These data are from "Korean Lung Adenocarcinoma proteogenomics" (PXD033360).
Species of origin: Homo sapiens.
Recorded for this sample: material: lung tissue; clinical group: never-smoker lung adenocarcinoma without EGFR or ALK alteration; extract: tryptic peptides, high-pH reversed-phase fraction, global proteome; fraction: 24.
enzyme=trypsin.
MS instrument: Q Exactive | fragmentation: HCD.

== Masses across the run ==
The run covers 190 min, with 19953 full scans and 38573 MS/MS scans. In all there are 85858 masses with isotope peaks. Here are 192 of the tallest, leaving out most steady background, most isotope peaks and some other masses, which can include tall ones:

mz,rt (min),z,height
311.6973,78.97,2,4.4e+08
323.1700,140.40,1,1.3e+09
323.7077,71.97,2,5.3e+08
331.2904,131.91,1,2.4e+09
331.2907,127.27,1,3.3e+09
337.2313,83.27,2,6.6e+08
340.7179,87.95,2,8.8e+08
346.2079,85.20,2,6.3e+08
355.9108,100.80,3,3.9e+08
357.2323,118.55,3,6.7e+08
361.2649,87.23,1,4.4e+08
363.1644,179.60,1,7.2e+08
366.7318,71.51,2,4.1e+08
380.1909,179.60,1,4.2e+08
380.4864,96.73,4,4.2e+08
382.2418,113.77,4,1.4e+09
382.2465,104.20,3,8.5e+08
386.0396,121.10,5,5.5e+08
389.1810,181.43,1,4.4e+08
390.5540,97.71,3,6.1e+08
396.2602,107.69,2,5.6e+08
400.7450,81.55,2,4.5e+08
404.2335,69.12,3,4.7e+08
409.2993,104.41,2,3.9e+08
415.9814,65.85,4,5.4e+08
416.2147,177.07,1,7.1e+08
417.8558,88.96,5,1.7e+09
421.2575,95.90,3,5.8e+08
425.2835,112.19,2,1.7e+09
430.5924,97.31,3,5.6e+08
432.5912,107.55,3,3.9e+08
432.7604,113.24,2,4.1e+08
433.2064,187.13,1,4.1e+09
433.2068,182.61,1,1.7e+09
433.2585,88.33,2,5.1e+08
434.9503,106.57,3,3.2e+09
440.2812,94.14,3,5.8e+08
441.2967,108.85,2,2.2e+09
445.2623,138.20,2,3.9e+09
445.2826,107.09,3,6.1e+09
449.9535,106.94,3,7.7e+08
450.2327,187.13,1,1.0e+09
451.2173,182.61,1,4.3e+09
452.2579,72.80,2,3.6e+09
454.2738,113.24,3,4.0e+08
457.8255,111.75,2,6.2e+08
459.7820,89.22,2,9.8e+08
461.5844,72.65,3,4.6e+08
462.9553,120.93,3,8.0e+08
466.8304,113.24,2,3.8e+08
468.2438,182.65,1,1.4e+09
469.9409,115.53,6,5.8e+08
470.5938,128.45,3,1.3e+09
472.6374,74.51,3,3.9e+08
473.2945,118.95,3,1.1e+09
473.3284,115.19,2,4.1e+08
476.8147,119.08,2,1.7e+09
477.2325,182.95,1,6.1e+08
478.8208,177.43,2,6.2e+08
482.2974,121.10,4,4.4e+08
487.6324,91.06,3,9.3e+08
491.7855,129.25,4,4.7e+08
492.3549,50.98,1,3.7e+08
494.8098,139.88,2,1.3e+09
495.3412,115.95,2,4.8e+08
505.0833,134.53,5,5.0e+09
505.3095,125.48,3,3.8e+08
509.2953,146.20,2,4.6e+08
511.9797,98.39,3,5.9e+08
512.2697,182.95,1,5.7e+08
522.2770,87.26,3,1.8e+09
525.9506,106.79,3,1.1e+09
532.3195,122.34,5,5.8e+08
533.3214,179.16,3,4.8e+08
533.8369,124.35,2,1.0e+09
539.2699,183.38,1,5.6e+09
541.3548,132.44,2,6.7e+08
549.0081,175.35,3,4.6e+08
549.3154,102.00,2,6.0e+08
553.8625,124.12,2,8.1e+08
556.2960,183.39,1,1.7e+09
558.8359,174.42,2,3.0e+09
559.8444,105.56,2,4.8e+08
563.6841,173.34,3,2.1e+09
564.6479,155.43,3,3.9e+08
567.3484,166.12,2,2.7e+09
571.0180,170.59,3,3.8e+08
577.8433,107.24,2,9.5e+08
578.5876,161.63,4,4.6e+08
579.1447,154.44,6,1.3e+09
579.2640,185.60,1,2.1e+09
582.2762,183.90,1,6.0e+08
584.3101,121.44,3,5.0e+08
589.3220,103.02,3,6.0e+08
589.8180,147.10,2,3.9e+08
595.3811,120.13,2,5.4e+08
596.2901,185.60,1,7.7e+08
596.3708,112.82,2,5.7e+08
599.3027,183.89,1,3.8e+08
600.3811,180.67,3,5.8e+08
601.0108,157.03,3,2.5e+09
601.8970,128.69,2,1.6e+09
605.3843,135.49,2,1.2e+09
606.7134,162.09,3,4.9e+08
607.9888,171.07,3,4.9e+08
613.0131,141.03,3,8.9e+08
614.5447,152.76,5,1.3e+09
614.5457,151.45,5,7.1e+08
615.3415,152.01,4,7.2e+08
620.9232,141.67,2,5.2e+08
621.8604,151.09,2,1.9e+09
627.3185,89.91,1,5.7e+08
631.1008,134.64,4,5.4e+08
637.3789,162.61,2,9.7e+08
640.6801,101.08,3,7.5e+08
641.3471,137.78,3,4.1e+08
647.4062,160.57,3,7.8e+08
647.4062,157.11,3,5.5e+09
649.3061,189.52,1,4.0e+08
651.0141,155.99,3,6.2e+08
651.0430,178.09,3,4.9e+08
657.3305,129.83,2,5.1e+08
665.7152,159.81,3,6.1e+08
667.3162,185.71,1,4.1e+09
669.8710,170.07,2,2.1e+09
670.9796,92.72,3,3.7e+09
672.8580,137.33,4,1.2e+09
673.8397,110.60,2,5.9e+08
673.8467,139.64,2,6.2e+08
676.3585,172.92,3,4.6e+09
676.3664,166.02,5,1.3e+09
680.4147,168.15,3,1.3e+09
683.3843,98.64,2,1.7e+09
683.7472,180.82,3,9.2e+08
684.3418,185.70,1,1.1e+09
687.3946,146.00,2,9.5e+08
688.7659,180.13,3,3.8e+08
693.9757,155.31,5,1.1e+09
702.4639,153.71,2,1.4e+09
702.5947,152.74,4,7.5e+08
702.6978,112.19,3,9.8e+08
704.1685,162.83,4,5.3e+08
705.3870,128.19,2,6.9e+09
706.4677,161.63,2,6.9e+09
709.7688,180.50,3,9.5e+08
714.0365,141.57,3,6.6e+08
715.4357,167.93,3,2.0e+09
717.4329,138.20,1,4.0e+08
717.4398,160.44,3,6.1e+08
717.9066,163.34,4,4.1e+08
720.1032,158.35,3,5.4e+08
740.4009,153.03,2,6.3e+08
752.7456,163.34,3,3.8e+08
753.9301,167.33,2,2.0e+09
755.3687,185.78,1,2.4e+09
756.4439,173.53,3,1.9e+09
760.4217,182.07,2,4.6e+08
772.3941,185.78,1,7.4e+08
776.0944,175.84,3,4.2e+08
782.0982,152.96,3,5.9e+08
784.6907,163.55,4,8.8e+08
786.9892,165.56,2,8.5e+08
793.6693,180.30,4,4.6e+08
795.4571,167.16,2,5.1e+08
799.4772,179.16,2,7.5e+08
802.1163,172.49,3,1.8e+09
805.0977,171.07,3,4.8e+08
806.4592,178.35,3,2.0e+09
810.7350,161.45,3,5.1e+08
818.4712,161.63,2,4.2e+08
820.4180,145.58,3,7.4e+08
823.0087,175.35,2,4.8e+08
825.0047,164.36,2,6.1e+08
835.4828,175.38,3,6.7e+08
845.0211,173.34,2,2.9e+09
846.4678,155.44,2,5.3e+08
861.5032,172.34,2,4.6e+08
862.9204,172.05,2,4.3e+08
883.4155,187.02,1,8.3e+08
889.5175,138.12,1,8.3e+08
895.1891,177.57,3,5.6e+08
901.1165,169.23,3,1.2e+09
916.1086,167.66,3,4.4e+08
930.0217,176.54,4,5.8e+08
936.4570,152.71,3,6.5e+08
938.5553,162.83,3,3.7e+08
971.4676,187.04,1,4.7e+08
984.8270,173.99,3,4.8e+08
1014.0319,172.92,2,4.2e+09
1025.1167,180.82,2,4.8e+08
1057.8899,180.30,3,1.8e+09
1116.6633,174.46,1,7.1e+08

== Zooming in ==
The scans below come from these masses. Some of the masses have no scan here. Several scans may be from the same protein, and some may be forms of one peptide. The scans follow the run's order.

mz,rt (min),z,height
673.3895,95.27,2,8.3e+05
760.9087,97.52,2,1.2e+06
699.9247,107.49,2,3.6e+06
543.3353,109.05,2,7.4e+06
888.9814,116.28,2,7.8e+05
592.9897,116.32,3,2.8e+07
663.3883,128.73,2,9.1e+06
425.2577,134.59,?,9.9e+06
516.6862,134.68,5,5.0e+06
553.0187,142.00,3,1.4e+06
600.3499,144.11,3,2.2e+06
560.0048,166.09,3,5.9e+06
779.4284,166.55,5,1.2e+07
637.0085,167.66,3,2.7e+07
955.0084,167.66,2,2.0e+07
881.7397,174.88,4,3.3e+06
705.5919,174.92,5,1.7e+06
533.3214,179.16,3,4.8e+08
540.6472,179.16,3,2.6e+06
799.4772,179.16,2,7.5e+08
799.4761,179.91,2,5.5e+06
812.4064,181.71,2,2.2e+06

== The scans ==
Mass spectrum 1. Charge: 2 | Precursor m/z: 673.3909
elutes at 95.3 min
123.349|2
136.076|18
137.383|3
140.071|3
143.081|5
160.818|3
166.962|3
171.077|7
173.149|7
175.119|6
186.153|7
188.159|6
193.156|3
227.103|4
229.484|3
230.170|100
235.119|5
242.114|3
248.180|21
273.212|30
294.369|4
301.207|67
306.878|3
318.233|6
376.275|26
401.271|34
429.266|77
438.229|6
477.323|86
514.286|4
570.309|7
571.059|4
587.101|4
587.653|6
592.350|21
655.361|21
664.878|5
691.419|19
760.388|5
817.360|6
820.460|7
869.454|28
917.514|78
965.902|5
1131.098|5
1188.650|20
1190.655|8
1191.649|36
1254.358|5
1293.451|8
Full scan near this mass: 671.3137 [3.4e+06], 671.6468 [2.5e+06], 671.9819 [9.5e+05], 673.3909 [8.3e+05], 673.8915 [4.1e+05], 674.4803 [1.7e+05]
Sequence: (tmt)-AQPEVDTK(tmt)
ID confidence: 99%
Interpreted peaks: intact tag at 230.170; y2 at 477.323; y6 at 917.514; b2 at 429.266; b1 at 301.207; a2 at 401.271; a1 at 273.212; b6 at 869.454; y1 at 376.275; b4 at 655.361; y3 at 592.350; y4 at 691.419; y5 at 820.460; precursor-17^2 at 664.878; int. PE at 227.103; y7-18^2 at 514.286

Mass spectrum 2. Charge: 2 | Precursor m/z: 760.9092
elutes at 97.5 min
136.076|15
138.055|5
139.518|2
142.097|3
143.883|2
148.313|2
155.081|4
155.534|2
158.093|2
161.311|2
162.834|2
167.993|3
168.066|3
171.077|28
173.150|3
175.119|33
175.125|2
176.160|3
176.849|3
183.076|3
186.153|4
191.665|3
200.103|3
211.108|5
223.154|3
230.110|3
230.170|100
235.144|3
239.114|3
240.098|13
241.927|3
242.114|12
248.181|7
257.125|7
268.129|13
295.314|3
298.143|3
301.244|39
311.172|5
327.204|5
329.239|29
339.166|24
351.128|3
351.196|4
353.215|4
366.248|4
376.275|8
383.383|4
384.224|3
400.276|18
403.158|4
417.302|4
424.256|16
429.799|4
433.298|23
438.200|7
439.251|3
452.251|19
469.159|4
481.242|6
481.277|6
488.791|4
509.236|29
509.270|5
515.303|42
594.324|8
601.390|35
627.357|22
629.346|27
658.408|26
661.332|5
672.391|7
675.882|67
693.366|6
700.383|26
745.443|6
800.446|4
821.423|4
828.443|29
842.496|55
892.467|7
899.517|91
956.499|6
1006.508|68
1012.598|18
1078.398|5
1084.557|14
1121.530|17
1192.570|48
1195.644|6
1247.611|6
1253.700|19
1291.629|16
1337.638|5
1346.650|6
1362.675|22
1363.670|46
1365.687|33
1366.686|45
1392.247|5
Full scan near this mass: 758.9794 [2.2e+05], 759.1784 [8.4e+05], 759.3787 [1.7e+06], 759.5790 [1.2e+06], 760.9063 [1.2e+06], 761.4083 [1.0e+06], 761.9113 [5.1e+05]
Sequence: (tmt)-VADNAQQQYVR
ID confidence: 90%
Interpreted peaks: intact tag at 230.170; y8 at 1006.508; y10 at 1192.570; b3 at 515.303; a1 at 301.244; y1 at 175.119; b1 at 329.239; b6 at 828.443; b4 at 629.346; b5 at 700.383; b2 at 400.276; y9 at 1121.530; Y immonium at 136.076; b8 at 1084.557; y7 at 892.467; a5 at 672.391; b7 at 956.499; y5 at 693.366; b9 at 1247.611; a6 at 800.446; y6 at 821.423; y1-17 at 158.093

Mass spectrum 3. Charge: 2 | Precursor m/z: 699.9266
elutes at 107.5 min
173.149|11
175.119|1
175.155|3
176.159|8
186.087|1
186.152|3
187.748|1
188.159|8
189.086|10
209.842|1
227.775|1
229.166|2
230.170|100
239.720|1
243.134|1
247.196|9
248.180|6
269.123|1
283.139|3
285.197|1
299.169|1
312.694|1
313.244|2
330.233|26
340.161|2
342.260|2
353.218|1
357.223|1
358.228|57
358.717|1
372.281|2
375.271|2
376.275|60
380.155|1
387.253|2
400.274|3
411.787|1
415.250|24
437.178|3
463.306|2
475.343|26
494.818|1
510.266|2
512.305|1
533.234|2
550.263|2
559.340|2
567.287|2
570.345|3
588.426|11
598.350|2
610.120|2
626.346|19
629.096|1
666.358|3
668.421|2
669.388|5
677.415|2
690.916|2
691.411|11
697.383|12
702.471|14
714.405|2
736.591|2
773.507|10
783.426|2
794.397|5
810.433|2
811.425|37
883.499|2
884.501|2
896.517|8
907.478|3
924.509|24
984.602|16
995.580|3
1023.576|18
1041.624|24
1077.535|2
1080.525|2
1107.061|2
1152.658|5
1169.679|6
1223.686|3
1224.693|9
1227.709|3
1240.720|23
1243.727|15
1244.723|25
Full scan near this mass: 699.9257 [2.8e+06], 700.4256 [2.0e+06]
Sequence: (tmt)-QGPNANLVK(tmt)
ID confidence: 99%
Interpreted peaks: intact tag at 230.170; y1 at 376.275; b1 at 358.228; b6 at 811.425; a1 at 330.233; y2 at 475.343; y8 at 1041.624; b7 at 924.509; b2 at 415.250; b4 at 626.346; b8 at 1023.576; y7 at 984.602; y4 at 702.471; b5 at 697.383; y3 at 588.426; precursor-17^2 at 691.411; y5 at 773.507; a7 at 896.517; a5 at 669.388; b6-17 at 794.397; int. PNA at 283.139; b7-17 at 907.478; a8 at 995.580; precursor-18^2 at 690.916; a4 at 598.350; a6 at 783.426; y5^2 at 387.253; int. GPNA at 340.161; int. PNANL at 510.266; int. NA at 186.087; b3 at 512.305; int. ANL at 299.169; int. GPN at 269.123

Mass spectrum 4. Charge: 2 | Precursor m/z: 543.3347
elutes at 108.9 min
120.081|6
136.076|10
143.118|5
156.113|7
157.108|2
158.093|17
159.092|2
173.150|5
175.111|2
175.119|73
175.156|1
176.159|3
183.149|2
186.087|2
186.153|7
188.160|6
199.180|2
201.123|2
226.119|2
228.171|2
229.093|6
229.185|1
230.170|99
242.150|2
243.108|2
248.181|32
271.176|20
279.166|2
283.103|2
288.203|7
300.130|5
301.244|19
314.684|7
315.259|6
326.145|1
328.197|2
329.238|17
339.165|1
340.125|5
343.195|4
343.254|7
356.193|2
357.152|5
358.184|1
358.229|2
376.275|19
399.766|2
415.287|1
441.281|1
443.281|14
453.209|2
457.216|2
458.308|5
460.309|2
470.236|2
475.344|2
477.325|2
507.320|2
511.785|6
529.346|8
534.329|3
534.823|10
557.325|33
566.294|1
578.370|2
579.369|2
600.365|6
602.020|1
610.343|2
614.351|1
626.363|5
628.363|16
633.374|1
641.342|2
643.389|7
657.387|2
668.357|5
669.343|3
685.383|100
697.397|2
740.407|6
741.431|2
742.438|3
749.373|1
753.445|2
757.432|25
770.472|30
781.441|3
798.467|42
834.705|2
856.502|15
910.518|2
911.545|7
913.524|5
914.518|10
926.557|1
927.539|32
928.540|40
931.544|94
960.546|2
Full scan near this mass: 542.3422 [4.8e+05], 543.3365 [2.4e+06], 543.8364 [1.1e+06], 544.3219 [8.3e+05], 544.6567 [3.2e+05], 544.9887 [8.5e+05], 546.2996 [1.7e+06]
Sequence: (tmt)-VNNAGILR
ID confidence: 99%
Interpreted peaks: b5 at 685.383; intact tag at 230.170; y1 at 175.119; b6 at 798.467; b3 at 557.325; a6 at 770.472; y7 at 757.432; y2-17 at 271.176; a1 at 301.244; b1 at 329.238; y1-17 at 158.093; b4 at 628.363; b2 at 443.281; precursor-17^2 at 534.823; y5 at 529.346; y6 at 643.389; b7 at 911.545; y2 at 288.203; y7-17 at 740.407; a4 at 600.365; int. NN at 229.093; y6-17 at 626.363; y4 at 458.308; b5-17 at 668.357; int. NNAG at 357.152; int. NNA at 300.130; b6-17 at 781.441; precursor-18^2 at 534.329; int. NA at 186.087; int. AGI at 242.150; a5 at 657.387; y1-18 at 157.108; int. NAGI at 356.193; int. NAG at 243.108; a2 at 415.287; y4-17 at 441.281

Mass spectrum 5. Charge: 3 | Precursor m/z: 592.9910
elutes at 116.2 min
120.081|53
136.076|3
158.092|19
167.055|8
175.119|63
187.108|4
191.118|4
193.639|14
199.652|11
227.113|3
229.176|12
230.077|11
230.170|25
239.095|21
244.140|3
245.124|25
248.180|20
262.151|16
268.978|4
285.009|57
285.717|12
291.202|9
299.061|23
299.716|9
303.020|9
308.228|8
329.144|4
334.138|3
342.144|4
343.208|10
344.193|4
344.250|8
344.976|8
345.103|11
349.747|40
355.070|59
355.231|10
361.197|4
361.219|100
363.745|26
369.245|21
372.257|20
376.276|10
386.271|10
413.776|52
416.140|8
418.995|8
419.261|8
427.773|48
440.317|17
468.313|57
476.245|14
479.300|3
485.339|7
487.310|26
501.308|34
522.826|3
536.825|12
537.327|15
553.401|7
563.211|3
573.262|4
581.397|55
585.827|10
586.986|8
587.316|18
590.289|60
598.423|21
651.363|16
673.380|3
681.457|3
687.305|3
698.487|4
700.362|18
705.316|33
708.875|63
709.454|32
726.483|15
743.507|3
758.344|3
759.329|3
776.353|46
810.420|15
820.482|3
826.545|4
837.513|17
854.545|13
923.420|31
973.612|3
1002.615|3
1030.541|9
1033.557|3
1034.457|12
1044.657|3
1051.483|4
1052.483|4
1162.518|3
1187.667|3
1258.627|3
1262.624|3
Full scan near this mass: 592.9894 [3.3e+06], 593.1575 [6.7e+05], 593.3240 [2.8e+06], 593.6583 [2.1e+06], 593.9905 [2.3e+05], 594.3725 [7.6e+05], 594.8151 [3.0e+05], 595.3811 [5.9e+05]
Sequence: (tmt)-RVLQQFADNDVSR
ID confidence: 99%
Interpreted peaks: y3 at 361.219; y1 at 175.119; b10^2 at 708.875; y5 at 590.289; b2-17 at 468.313; b3-17 at 581.397; F immonium at 120.081; b5^2 at 427.773; y7 at 776.353; b6^2 at 501.308; y6 at 705.316; b4-17 at 709.454; y8 at 923.420; b4^2 at 363.745; intact tag at 230.170; y2-17 at 245.124; b3 at 598.423; y1-17 at 158.092; precursor-17^3 at 587.316; b10-17^2 at 700.362; b5-17 at 837.513; b9^2 at 651.363; y2 at 262.151; b4 at 726.483; b7^2 iso1 at 537.327; y4 at 476.245; b1^2 at 193.639; b5 at 854.545; y9-17 at 1034.457; b7^2 at 536.825; int. DN at 230.077; int. DND at 345.103; b4-17^2 at 355.231; y3-18 at 343.208; b8-17^2 at 585.827; b1 at 386.271; b3-17^2 at 291.202; b3^2 at 299.716; precursor-18^3 at 586.986; int. ADND at 416.140; b5-17^2 at 419.261; b2 at 485.339; a5 at 826.545; y9 iso1 at 1052.483; int. VS at 187.108; y9 at 1051.483; y5-17 at 573.262; y3-17 at 344.193; a4 at 698.487; int. NDV at 329.144; b8 at 1187.667; y7-18 at 758.344; y6-18 at 687.305; int. FAD at 334.138; y2-18 at 244.140; y10-17 at 1162.518; y7-17 at 759.329

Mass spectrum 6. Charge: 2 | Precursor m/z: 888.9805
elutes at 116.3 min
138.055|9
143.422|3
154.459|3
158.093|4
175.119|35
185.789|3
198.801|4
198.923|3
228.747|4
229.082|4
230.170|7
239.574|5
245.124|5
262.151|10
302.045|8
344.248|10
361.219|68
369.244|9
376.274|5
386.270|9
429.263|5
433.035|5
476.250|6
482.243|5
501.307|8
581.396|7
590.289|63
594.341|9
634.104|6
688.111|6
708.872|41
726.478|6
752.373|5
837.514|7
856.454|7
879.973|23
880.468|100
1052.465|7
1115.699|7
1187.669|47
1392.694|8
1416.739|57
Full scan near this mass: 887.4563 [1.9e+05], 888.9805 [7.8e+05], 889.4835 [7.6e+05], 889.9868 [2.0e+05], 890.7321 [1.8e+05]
Same neutral mass as scan 5, in a different charge state and at about the same time. Recurring here: scan 5's b6^2, b8, b10^2, y1, y2, y3, y4 and y5.
Sequence: (tmt)-RVLQQFADNDVSR
ID confidence: 99%
Interpreted peaks: precursor-17^2 at 880.468; y3 at 361.219; y5 at 590.289; b10 at 1416.739; b8 at 1187.669; b10^2 at 708.872; y1 at 175.119; precursor-18^2 at 879.973; y2 at 262.151; b1 at 386.270; b8^2 at 594.341; b6^2 at 501.307; intact tag at 230.170; b5-17 at 837.514; b3-17 at 581.396; b4 at 726.478; y4 at 476.250; y2-17 at 245.124; y1-17 at 158.093

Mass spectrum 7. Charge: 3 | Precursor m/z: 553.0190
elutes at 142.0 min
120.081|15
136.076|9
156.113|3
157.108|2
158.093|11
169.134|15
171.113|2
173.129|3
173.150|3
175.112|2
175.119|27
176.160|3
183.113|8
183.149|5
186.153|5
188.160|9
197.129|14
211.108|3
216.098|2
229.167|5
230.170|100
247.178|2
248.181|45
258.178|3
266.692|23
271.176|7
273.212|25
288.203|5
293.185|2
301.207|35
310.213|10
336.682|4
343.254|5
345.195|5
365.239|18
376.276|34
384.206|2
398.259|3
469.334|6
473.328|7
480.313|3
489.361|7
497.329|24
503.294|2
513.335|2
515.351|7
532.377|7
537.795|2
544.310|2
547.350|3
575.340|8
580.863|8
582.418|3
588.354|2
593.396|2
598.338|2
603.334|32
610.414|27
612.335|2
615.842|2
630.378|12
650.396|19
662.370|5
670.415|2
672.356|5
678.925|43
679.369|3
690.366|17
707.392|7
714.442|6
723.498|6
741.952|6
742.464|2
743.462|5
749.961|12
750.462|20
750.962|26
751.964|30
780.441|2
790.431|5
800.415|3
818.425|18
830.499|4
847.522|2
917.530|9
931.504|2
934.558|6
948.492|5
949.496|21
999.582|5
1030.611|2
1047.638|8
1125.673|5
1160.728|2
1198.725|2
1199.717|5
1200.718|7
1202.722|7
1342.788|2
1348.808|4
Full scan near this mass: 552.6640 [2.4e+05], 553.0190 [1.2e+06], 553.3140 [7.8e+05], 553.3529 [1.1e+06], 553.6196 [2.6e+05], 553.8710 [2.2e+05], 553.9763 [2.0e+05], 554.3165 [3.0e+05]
Sequence: (tmt)-APVLLSSLDRK(tmt)
ID confidence: 99%
Interpreted peaks: intact tag at 230.170; y10^2 at 678.925; b1 at 301.207; y1 at 376.276; b4 at 610.414; a1 at 273.212; b3 at 497.329; y2^2 at 266.692; y3-17 at 630.378; int. PVL at 310.213; y6-17 at 917.530; y7 at 1047.638; y8^2 at 580.863; y2 at 532.377; y2-17 at 515.351; y6 at 934.558; a3 at 469.334; b5 at 723.498; y4-17 at 743.462; b9 at 1125.673; y5-17 at 830.499; b2 at 398.259; a4 at 582.418; y2-17^2 at 258.178; y8 at 1160.728; y7-17 at 1030.611; y10-17^2 at 670.415; y5 at 847.522

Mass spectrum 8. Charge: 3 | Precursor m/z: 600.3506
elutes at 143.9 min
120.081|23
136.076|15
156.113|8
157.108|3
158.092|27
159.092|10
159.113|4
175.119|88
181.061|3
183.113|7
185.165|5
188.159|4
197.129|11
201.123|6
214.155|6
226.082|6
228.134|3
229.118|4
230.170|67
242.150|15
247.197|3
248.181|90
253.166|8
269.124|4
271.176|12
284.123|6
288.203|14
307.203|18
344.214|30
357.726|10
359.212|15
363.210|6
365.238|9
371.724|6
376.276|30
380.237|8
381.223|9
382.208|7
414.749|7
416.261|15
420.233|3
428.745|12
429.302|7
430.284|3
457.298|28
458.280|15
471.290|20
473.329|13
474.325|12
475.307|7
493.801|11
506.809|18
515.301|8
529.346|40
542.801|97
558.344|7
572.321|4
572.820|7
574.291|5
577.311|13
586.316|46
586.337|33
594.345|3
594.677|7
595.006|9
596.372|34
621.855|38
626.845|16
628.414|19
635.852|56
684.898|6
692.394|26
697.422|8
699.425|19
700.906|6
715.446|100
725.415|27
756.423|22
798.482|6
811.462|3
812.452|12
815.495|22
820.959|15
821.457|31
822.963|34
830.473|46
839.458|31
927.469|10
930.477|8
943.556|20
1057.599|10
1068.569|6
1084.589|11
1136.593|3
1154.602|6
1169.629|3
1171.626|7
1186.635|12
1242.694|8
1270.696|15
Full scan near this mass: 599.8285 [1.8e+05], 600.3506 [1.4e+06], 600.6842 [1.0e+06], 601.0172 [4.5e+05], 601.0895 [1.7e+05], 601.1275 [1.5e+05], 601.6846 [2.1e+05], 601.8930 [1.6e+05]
Sequence: (tmt)-NLRENLDSVIQIR
ID confidence: 99%
Interpreted peaks: y6 at 715.446; b7^2 at 542.801; y1 at 175.119; intact tag at 230.170; b9^2 at 635.852; y7 at 830.473; b8^2 at 586.316; y4 at 529.346; b3-17 at 596.372; b5-17 at 839.458; b1 at 344.214; b2 at 457.298; y1-17 at 158.092; b4-17 at 725.415; b10^2 at 692.394; b11^2 at 756.423; y8 at 943.556; y5 at 628.414; b3^2 at 307.203; b9-18^2 at 626.845; y3 at 416.261; int. IQ at 242.150; b9 at 1270.696; y2 at 288.203; b8-18^2 at 577.311; y2-17 at 271.176; b5^2 at 428.745; y10 at 1186.635; b7 at 1084.589; y9 at 1057.599; precursor-17^3 iso1 at 595.006; a9 at 1242.694; a2 at 429.302; b8 at 1171.626; precursor-17^3 at 594.677; b8-17 at 1154.602; b4^2 at 371.724; int. IQ-28 at 214.155; int. LD-28 at 201.123; b4-17^2 at 363.210; int. LD at 229.118; precursor-18^3 at 594.345; int. NL at 228.134; b5-17^2 at 420.233; y1-18 at 157.108

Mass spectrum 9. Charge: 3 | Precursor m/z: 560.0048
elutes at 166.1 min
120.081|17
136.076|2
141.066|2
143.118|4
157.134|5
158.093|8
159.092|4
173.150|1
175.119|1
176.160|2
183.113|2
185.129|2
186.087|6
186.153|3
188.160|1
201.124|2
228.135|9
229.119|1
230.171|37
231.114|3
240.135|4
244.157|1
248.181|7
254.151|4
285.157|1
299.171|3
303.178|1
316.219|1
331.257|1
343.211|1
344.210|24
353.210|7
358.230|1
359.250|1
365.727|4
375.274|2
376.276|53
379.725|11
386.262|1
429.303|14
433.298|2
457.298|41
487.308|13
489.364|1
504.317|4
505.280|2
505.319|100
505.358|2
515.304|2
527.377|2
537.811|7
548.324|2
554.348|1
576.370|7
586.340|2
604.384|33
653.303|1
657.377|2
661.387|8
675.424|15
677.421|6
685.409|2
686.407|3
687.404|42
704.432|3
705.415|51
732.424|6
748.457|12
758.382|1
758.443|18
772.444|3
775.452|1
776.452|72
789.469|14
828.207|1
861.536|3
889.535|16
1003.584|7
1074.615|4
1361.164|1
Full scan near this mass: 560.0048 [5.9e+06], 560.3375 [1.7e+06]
Sequence: (tmt)-NLFTALNAVEK(tmt)
ID confidence: 99%
Interpreted peaks: y2 at 505.319; b5 at 776.452; y1 at 376.276; b4 at 705.415; b4-18 at 687.404; b2 at 457.298; intact tag at 230.171; y3 at 604.384; b1 at 344.210; b5-18 at 758.443; F immonium at 120.081; b6 at 889.535; y4 at 675.424; a2 at 429.303; y5 at 789.469; y2-18 at 487.308; a5 at 748.457; int. LN at 228.135; int. NA-28 at 158.093; a3 at 576.370; b7 at 1003.584; int. NA at 186.087; a4 at 677.421; int. AL-28 at 157.134; b8 at 1074.615; int. ALN at 299.171; a6 at 861.536; y5-17 at 772.444; int. AL at 185.129; int. VE-28 at 201.124; a1 at 316.219; int. VE at 229.119; y1-17 at 359.250; y2-18^2 at 244.157; int. NAV at 285.157

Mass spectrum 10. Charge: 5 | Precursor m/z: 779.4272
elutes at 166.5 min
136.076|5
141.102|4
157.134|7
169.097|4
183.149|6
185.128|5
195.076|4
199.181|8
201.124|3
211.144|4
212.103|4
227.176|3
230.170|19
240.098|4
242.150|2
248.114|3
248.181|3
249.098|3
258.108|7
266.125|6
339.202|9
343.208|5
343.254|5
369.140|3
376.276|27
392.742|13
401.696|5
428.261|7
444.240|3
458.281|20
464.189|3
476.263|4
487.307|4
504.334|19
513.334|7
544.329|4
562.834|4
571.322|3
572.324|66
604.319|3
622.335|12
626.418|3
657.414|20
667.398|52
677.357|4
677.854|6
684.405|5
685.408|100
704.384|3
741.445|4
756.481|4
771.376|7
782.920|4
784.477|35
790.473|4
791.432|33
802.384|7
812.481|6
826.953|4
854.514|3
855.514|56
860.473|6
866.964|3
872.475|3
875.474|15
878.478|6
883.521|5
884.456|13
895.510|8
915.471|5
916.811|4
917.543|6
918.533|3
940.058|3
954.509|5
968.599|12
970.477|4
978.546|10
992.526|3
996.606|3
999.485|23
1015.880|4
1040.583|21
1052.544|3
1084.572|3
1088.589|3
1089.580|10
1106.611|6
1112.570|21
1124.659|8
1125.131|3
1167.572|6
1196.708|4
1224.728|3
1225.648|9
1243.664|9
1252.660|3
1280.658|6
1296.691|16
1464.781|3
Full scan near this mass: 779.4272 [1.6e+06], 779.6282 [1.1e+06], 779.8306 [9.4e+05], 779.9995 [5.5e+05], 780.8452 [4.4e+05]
Sequence: (tmt)-LDNLVAILDINRLGQSDPAPLQHQM(ox)DIYQK(tmt)
ID confidence: 90%
Interpreted peaks: b4 at 685.408; b3 at 572.324; b6 at 855.514; y3 at 667.398; b5 at 784.477; y1 at 376.276; b17^2 at 1040.583; b2 at 458.281; a4 at 657.414; intact tag at 230.170; y2 at 504.334; b7 at 968.599; y6-64 at 978.546; y8-64 at 1243.664; int. PLQ at 339.202; y5 at 895.510; int. IL-28 at 199.181; int. AI-28 at 157.134; y5-17 at 878.478; int. PL-28 at 183.149; y7-64 at 1106.611; int. QH at 266.125; Y immonium at 136.076; b1 at 343.254; int. AI at 185.128; int. PA at 169.097; int. PL at 211.144; a3 at 544.329; b12^2 at 790.473; y2-17 at 487.307; int. PA-28 at 141.102; b9 at 1196.708; a5 at 756.481; int. PLQH at 476.263; int. IL at 227.176; int. PLQHQ at 604.319; int. LQ at 242.150

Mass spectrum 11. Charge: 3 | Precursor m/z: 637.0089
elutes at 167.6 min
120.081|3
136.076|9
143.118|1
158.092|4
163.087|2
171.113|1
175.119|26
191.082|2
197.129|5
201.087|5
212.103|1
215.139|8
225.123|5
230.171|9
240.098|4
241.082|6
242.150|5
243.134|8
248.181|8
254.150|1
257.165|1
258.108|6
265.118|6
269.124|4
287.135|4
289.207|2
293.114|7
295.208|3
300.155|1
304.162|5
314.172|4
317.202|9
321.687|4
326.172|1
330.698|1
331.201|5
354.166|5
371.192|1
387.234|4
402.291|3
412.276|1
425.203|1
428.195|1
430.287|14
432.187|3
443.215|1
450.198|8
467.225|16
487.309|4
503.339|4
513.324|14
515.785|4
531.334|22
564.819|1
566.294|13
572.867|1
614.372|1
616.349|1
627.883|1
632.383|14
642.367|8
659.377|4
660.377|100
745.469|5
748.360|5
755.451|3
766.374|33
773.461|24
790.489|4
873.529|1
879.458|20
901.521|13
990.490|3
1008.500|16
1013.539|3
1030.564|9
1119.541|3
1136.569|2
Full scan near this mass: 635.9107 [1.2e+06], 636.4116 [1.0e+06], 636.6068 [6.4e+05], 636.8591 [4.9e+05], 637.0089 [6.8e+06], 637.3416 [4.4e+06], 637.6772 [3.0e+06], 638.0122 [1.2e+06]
Sequence: (tmt)-SLTELQELEAVYER
ID confidence: 99%
Interpreted peaks: b4 at 660.377; y6 at 766.374; y1 at 175.119; b5 at 773.461; b3 at 531.334; y7 at 879.458; y3 at 467.225; y8 at 1008.500; a4 at 632.383; b3-18 at 513.324; b2 at 430.287; y4 at 566.294; b6 at 901.521; intact tag at 230.171; Y immonium at 136.076; b7 at 1030.564; b1 at 317.202; b4-18 at 642.367; y3-17 at 450.198; int. EL at 243.134; int. LT at 215.139; int. YE at 293.114; int. QE at 258.108; int. YE-28 at 265.118; int. LQ at 242.150; y2 at 304.162; a5 at 745.469; int. LT-18 at 197.129; int. EA at 201.087; y6-18 at 748.360; int. EL-18 at 225.123; y1-17 at 158.092; int. LEA at 314.172; a3 at 503.339; y2-17 at 287.135; int. QE-18 at 240.098; y8-18 at 990.490; y9-17 at 1119.541; a2 at 402.291; b7-17 at 1013.539; b5-18 at 755.451; y9 at 1136.569; a1 at 289.207; int. EAV at 300.155; a6 at 873.529; b2-18 at 412.276; int. AV at 171.113; int. ELQ at 371.192; int. AV-28 at 143.118; int. ELEA at 443.215

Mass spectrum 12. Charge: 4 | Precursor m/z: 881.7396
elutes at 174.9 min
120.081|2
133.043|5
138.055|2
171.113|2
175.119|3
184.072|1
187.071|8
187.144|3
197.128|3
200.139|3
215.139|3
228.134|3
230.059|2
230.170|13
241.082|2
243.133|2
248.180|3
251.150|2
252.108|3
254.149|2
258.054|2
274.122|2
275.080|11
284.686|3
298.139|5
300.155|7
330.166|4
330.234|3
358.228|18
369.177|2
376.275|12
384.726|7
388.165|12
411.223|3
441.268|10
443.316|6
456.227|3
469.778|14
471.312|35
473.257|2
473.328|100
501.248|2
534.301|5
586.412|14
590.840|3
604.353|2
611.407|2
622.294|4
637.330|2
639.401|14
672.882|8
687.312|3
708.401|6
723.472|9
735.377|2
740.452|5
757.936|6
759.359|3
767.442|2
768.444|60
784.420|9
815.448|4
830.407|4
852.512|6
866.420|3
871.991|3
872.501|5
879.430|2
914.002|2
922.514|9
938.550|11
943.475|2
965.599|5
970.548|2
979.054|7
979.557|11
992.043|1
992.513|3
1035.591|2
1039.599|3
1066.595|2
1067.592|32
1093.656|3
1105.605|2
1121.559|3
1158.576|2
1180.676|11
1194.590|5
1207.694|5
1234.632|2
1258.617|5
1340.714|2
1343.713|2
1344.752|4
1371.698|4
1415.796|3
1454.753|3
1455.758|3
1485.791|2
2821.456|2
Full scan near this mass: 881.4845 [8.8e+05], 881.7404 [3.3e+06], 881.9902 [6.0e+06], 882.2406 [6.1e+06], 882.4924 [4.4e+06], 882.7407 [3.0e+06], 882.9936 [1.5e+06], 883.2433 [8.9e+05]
Sequence: (tmt)-QLPAEIGELC(cam)NLITLDVAHNQLEHLPK(tmt)
ID confidence: 99%
Interpreted peaks: y2 at 473.328; b5 at 768.444; b2 at 471.312; b8 at 1067.592; b1 at 358.228; y3 at 586.412; b4 at 639.401; intact tag at 230.170; y1 at 376.275; int. LC(cam)N at 388.165; b7 at 938.550; b9 at 1180.676; int. C(cam)N at 275.080; y15^2 iso1 at 979.557; y14^2 at 922.514; y4 at 723.472; y9^2 at 672.882; int. GE at 187.071; y15^2 at 979.054; int. EIG at 300.155; y5 at 852.512; y10^2 at 708.401; a2 at 443.316; y11^2 at 757.936; C(cam) immonium at 133.043; a5 at 740.452; int. PAE at 298.139; y8 at 1207.694; y6 at 965.599; y9 at 1344.752; y12^2 at 815.448; int. TLD at 330.166; a1 at 330.234; int. IT-28 at 187.144; int. NL at 228.134; int. IT at 215.139; int. NL-28 at 200.139; y13^2 at 871.991; int. LPAE at 411.223; y7 at 1093.656; b11 iso1 at 1455.758; y10 at 1415.796; int. IT-18 at 197.128; b11 at 1454.753; int. HN at 252.108; a8 at 1039.599; y8^2 at 604.353; a4 at 611.407; y14-17^2 at 914.002; int. LC(cam)NL at 501.248; int. LC(cam) at 274.122; int. IG at 171.113; y16^2 at 1035.591; b10 at 1340.714; y15-17^2 at 970.548; int. EI at 243.133; int. HL at 251.150

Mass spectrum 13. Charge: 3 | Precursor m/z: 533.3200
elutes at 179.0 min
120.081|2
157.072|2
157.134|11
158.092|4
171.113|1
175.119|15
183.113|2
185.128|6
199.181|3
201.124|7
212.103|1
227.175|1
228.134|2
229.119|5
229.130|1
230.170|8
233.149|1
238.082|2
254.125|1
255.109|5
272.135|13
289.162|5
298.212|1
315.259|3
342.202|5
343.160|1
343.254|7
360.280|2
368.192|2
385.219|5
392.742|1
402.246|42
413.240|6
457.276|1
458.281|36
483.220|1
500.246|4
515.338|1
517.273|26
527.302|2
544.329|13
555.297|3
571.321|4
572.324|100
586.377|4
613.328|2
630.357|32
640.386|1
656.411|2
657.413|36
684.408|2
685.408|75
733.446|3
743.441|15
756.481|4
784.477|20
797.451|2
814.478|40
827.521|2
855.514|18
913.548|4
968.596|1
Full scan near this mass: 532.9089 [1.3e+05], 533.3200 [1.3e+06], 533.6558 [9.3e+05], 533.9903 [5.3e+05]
Against scan 10, the neutral mass is about 2295.16 Da lighter. Shared peaks include scan 10's b1, b2, b3, b4, b5, b6 and b7.
Sequence: (tmt)-LDNLVAILDINR
ID confidence: 99%
Interpreted peaks: b3 at 572.324; b4 at 685.408; y3 at 402.246; y7 at 814.478; b2 at 458.281; a4 at 657.413; y5 at 630.357; y4 at 517.273; b5 at 784.477; b6 at 855.514; y1 at 175.119; y6 at 743.441; y2-17 at 272.135; a3 at 544.329; int. AI-28 at 157.134; intact tag at 230.170; b1 at 343.254; int. LD-28 at 201.124; int. AILD at 413.240; int. AI at 185.128; int. LD at 229.119; int. ILD at 342.202; y3-17 at 385.219; y2 at 289.162; y8 at 913.548; a5 at 756.481; y1-17 at 158.092; y4-17 at 500.246; a1 at 315.259; int. IL-28 at 199.181; b3-17 at 555.297; y5-17 at 613.328; y7-17 at 797.451; a6 at 827.521; int. NL at 228.134; int. IL at 227.175; b7 at 968.596; y8^2 at 457.276; int. DNL at 343.160; int. AIL at 298.212; int. VA at 171.113

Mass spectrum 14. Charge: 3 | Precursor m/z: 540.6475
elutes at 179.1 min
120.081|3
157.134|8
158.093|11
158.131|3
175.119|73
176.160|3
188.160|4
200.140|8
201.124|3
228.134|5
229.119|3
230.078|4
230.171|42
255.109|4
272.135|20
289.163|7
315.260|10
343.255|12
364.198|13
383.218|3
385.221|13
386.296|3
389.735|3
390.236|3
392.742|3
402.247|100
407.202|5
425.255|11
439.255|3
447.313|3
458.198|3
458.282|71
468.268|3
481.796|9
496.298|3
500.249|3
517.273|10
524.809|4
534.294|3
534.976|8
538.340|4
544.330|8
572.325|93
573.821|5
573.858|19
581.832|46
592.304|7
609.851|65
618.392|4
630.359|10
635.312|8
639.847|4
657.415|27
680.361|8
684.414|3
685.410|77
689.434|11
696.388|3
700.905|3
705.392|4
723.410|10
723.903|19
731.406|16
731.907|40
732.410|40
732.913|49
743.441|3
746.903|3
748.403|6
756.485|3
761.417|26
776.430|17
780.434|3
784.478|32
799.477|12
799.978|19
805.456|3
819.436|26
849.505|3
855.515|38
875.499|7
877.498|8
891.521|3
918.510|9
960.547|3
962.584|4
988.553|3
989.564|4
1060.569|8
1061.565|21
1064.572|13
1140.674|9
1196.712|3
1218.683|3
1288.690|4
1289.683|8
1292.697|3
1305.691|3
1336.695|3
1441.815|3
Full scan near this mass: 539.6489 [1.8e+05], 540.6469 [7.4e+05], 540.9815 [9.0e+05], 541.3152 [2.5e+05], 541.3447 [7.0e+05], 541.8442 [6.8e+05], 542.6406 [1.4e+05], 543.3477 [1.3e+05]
Sequence: none found

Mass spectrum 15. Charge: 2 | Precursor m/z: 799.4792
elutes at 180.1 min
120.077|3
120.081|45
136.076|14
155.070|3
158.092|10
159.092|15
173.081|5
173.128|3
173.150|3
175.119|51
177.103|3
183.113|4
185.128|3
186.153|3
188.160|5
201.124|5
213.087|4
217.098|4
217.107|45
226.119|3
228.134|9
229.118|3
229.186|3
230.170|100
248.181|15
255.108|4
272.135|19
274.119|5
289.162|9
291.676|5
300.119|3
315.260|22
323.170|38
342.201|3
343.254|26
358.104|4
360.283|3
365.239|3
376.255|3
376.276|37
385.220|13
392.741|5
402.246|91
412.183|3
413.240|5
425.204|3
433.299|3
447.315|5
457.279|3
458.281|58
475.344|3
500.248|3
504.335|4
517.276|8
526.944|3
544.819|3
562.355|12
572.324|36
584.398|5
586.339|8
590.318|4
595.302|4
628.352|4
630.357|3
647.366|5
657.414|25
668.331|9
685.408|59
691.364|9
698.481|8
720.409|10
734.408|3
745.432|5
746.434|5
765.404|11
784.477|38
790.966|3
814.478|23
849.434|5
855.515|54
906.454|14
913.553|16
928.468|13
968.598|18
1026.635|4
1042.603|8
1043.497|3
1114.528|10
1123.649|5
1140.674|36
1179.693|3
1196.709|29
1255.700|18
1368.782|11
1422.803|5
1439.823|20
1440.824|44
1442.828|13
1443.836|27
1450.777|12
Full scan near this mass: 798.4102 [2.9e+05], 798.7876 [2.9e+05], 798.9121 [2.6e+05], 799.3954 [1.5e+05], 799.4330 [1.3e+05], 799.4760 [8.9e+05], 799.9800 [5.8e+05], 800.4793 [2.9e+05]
The same neutral mass as scan 13, in a different charge state. Shared peaks include scan 13's y1, y2, y3, y4, y5, y7, y8 and y8^2.
Sequence: (tmt)-LDNLVAILDINR
ID confidence: 99%
Interpreted peaks: intact tag at 230.170; y3 at 402.246; b4 at 685.408; b2 at 458.281; b6 at 855.515; y1 at 175.119; b5 at 784.477; y10 at 1140.674; b3 at 572.324; b9 at 1196.709; b1 at 343.254; a4 at 657.414; y7 at 814.478; a1 at 315.260; y2-17 at 272.135; b7 at 968.598; y11 at 1255.700; y8 at 913.553; y3-17 at 385.220; y1-17 at 158.092; int. NL at 228.134; y2 at 289.162; y4 at 517.276; int. LD-28 at 201.124; y10-17 at 1123.649; int. AILD at 413.240; y11^2 at 628.352; y9 at 1026.635; precursor-17^2 at 790.966; y5 at 630.357; int. LD at 229.118; int. AI at 185.128; y4-17 at 500.248; int. ILD at 342.201; y8^2 at 457.279

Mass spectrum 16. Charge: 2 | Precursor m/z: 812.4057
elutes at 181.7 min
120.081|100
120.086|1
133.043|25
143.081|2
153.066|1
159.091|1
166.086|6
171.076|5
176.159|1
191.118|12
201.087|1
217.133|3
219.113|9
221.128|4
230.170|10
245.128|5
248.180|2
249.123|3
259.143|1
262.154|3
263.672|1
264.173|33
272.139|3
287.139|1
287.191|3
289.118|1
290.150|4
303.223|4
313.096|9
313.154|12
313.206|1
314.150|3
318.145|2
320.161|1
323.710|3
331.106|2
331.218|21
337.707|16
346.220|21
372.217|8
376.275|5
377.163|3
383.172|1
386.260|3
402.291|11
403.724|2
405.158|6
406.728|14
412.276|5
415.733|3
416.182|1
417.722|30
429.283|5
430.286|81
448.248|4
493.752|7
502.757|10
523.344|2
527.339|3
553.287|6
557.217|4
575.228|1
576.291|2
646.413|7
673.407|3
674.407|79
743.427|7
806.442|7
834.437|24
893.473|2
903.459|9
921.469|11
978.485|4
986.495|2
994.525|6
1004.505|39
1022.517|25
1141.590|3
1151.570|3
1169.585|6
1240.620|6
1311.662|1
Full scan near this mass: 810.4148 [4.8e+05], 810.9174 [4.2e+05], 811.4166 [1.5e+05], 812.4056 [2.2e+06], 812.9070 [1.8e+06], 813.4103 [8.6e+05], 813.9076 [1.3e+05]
Sequence: (tmt)-TVPFC(cam)STFAAFF
ID confidence: 99%
Interpreted peaks: F immonium at 120.081; b2 at 430.286; b4 at 674.407; b7-18 at 1004.505; b7 at 1022.517; C(cam) immonium at 133.043; b5 at 834.437; b1 at 331.218; y2 at 313.154; int. FA-28 at 191.118; b6 at 921.469; a2 at 402.291; intact tag at 230.170; int. FA at 219.113; b6-18 at 903.459; a5 at 806.442; a4 at 646.413; y1 at 166.086; b8 at 1169.585; int. PFC(cam) at 405.158; b9 at 1240.620; a7 at 994.525; int. PF at 245.128; b2-18 at 412.276; int. TF-28 at 221.128; a1 at 303.223; int. FAA at 290.150; a8 at 1141.590; b3 at 527.339; int. PF-28 at 217.133; int. TF at 249.123; b8-18 at 1151.570; a6 at 893.473; int. AA at 143.081; b10 at 1311.662; int. TFA at 320.161

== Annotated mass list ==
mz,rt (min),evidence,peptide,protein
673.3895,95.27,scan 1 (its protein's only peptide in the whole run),(tmt)-AQPEVDTK(tmt),PTCD1 (rests on one peptide)
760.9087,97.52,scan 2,(tmt)-VADNAQQQYVR,DDX54
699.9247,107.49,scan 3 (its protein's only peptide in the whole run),(tmt)-QGPNANLVK(tmt),STAG2 (rests on one peptide)
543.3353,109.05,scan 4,(tmt)-VNNAGILR,HSD17B4
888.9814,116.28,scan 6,(tmt)-RVLQQFADNDVSR,HSD17B4
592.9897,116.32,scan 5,(tmt)-RVLQQFADNDVSR,HSD17B4
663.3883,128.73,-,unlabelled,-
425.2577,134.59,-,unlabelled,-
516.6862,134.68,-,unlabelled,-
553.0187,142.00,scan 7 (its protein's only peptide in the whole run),(tmt)-APVLLSSLDRK(tmt),PTGFRN (rests on one peptide)
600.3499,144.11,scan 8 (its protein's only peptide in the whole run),(tmt)-NLRENLDSVIQIR,FKBPL (rests on one peptide)
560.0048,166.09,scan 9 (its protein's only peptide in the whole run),(tmt)-NLFTALNAVEK(tmt),MTUS1 (rests on one peptide)
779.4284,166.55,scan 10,(tmt)-LDNLVAILDINRLGQSDPAPLQHQM(ox)DIYQK(tmt),TKT
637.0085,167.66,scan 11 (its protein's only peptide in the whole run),(tmt)-SLTELQELEAVYER,COG4 (rests on one peptide)
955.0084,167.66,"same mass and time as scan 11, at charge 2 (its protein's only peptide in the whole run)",(tmt)-SLTELQELEAVYER,COG4 (rests on one peptide)
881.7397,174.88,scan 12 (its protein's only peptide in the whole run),(tmt)-QLPAEIGELC(cam)NLITLDVAHNQLEHLPK(tmt),SHOC2 (rests on one peptide)
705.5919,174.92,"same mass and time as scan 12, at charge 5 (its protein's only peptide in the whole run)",(tmt)-QLPAEIGELC(cam)NLITLDVAHNQLEHLPK(tmt),SHOC2 (rests on one peptide)
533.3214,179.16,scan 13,(tmt)-LDNLVAILDINR,TKT
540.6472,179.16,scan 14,unlabelled,-
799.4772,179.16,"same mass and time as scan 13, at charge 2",(tmt)-LDNLVAILDINR,TKT
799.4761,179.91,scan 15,(tmt)-LDNLVAILDINR,TKT
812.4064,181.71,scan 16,(tmt)-TVPFC(cam)STFAAFF,TKT

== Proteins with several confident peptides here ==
- Scans 4, 5 and 6: 2 peptides of Peroxisomal multifunctional enzyme type 2 (HSD17B4, P51659). These scans cover residues 97-104 and 543-555 of its 736 residues.
- Scans 10, 13, 15 and 16: 3 peptides of Transketolase (TKT, P29401). These scans cover residues 175-204 and 382-393 of its 623 residues.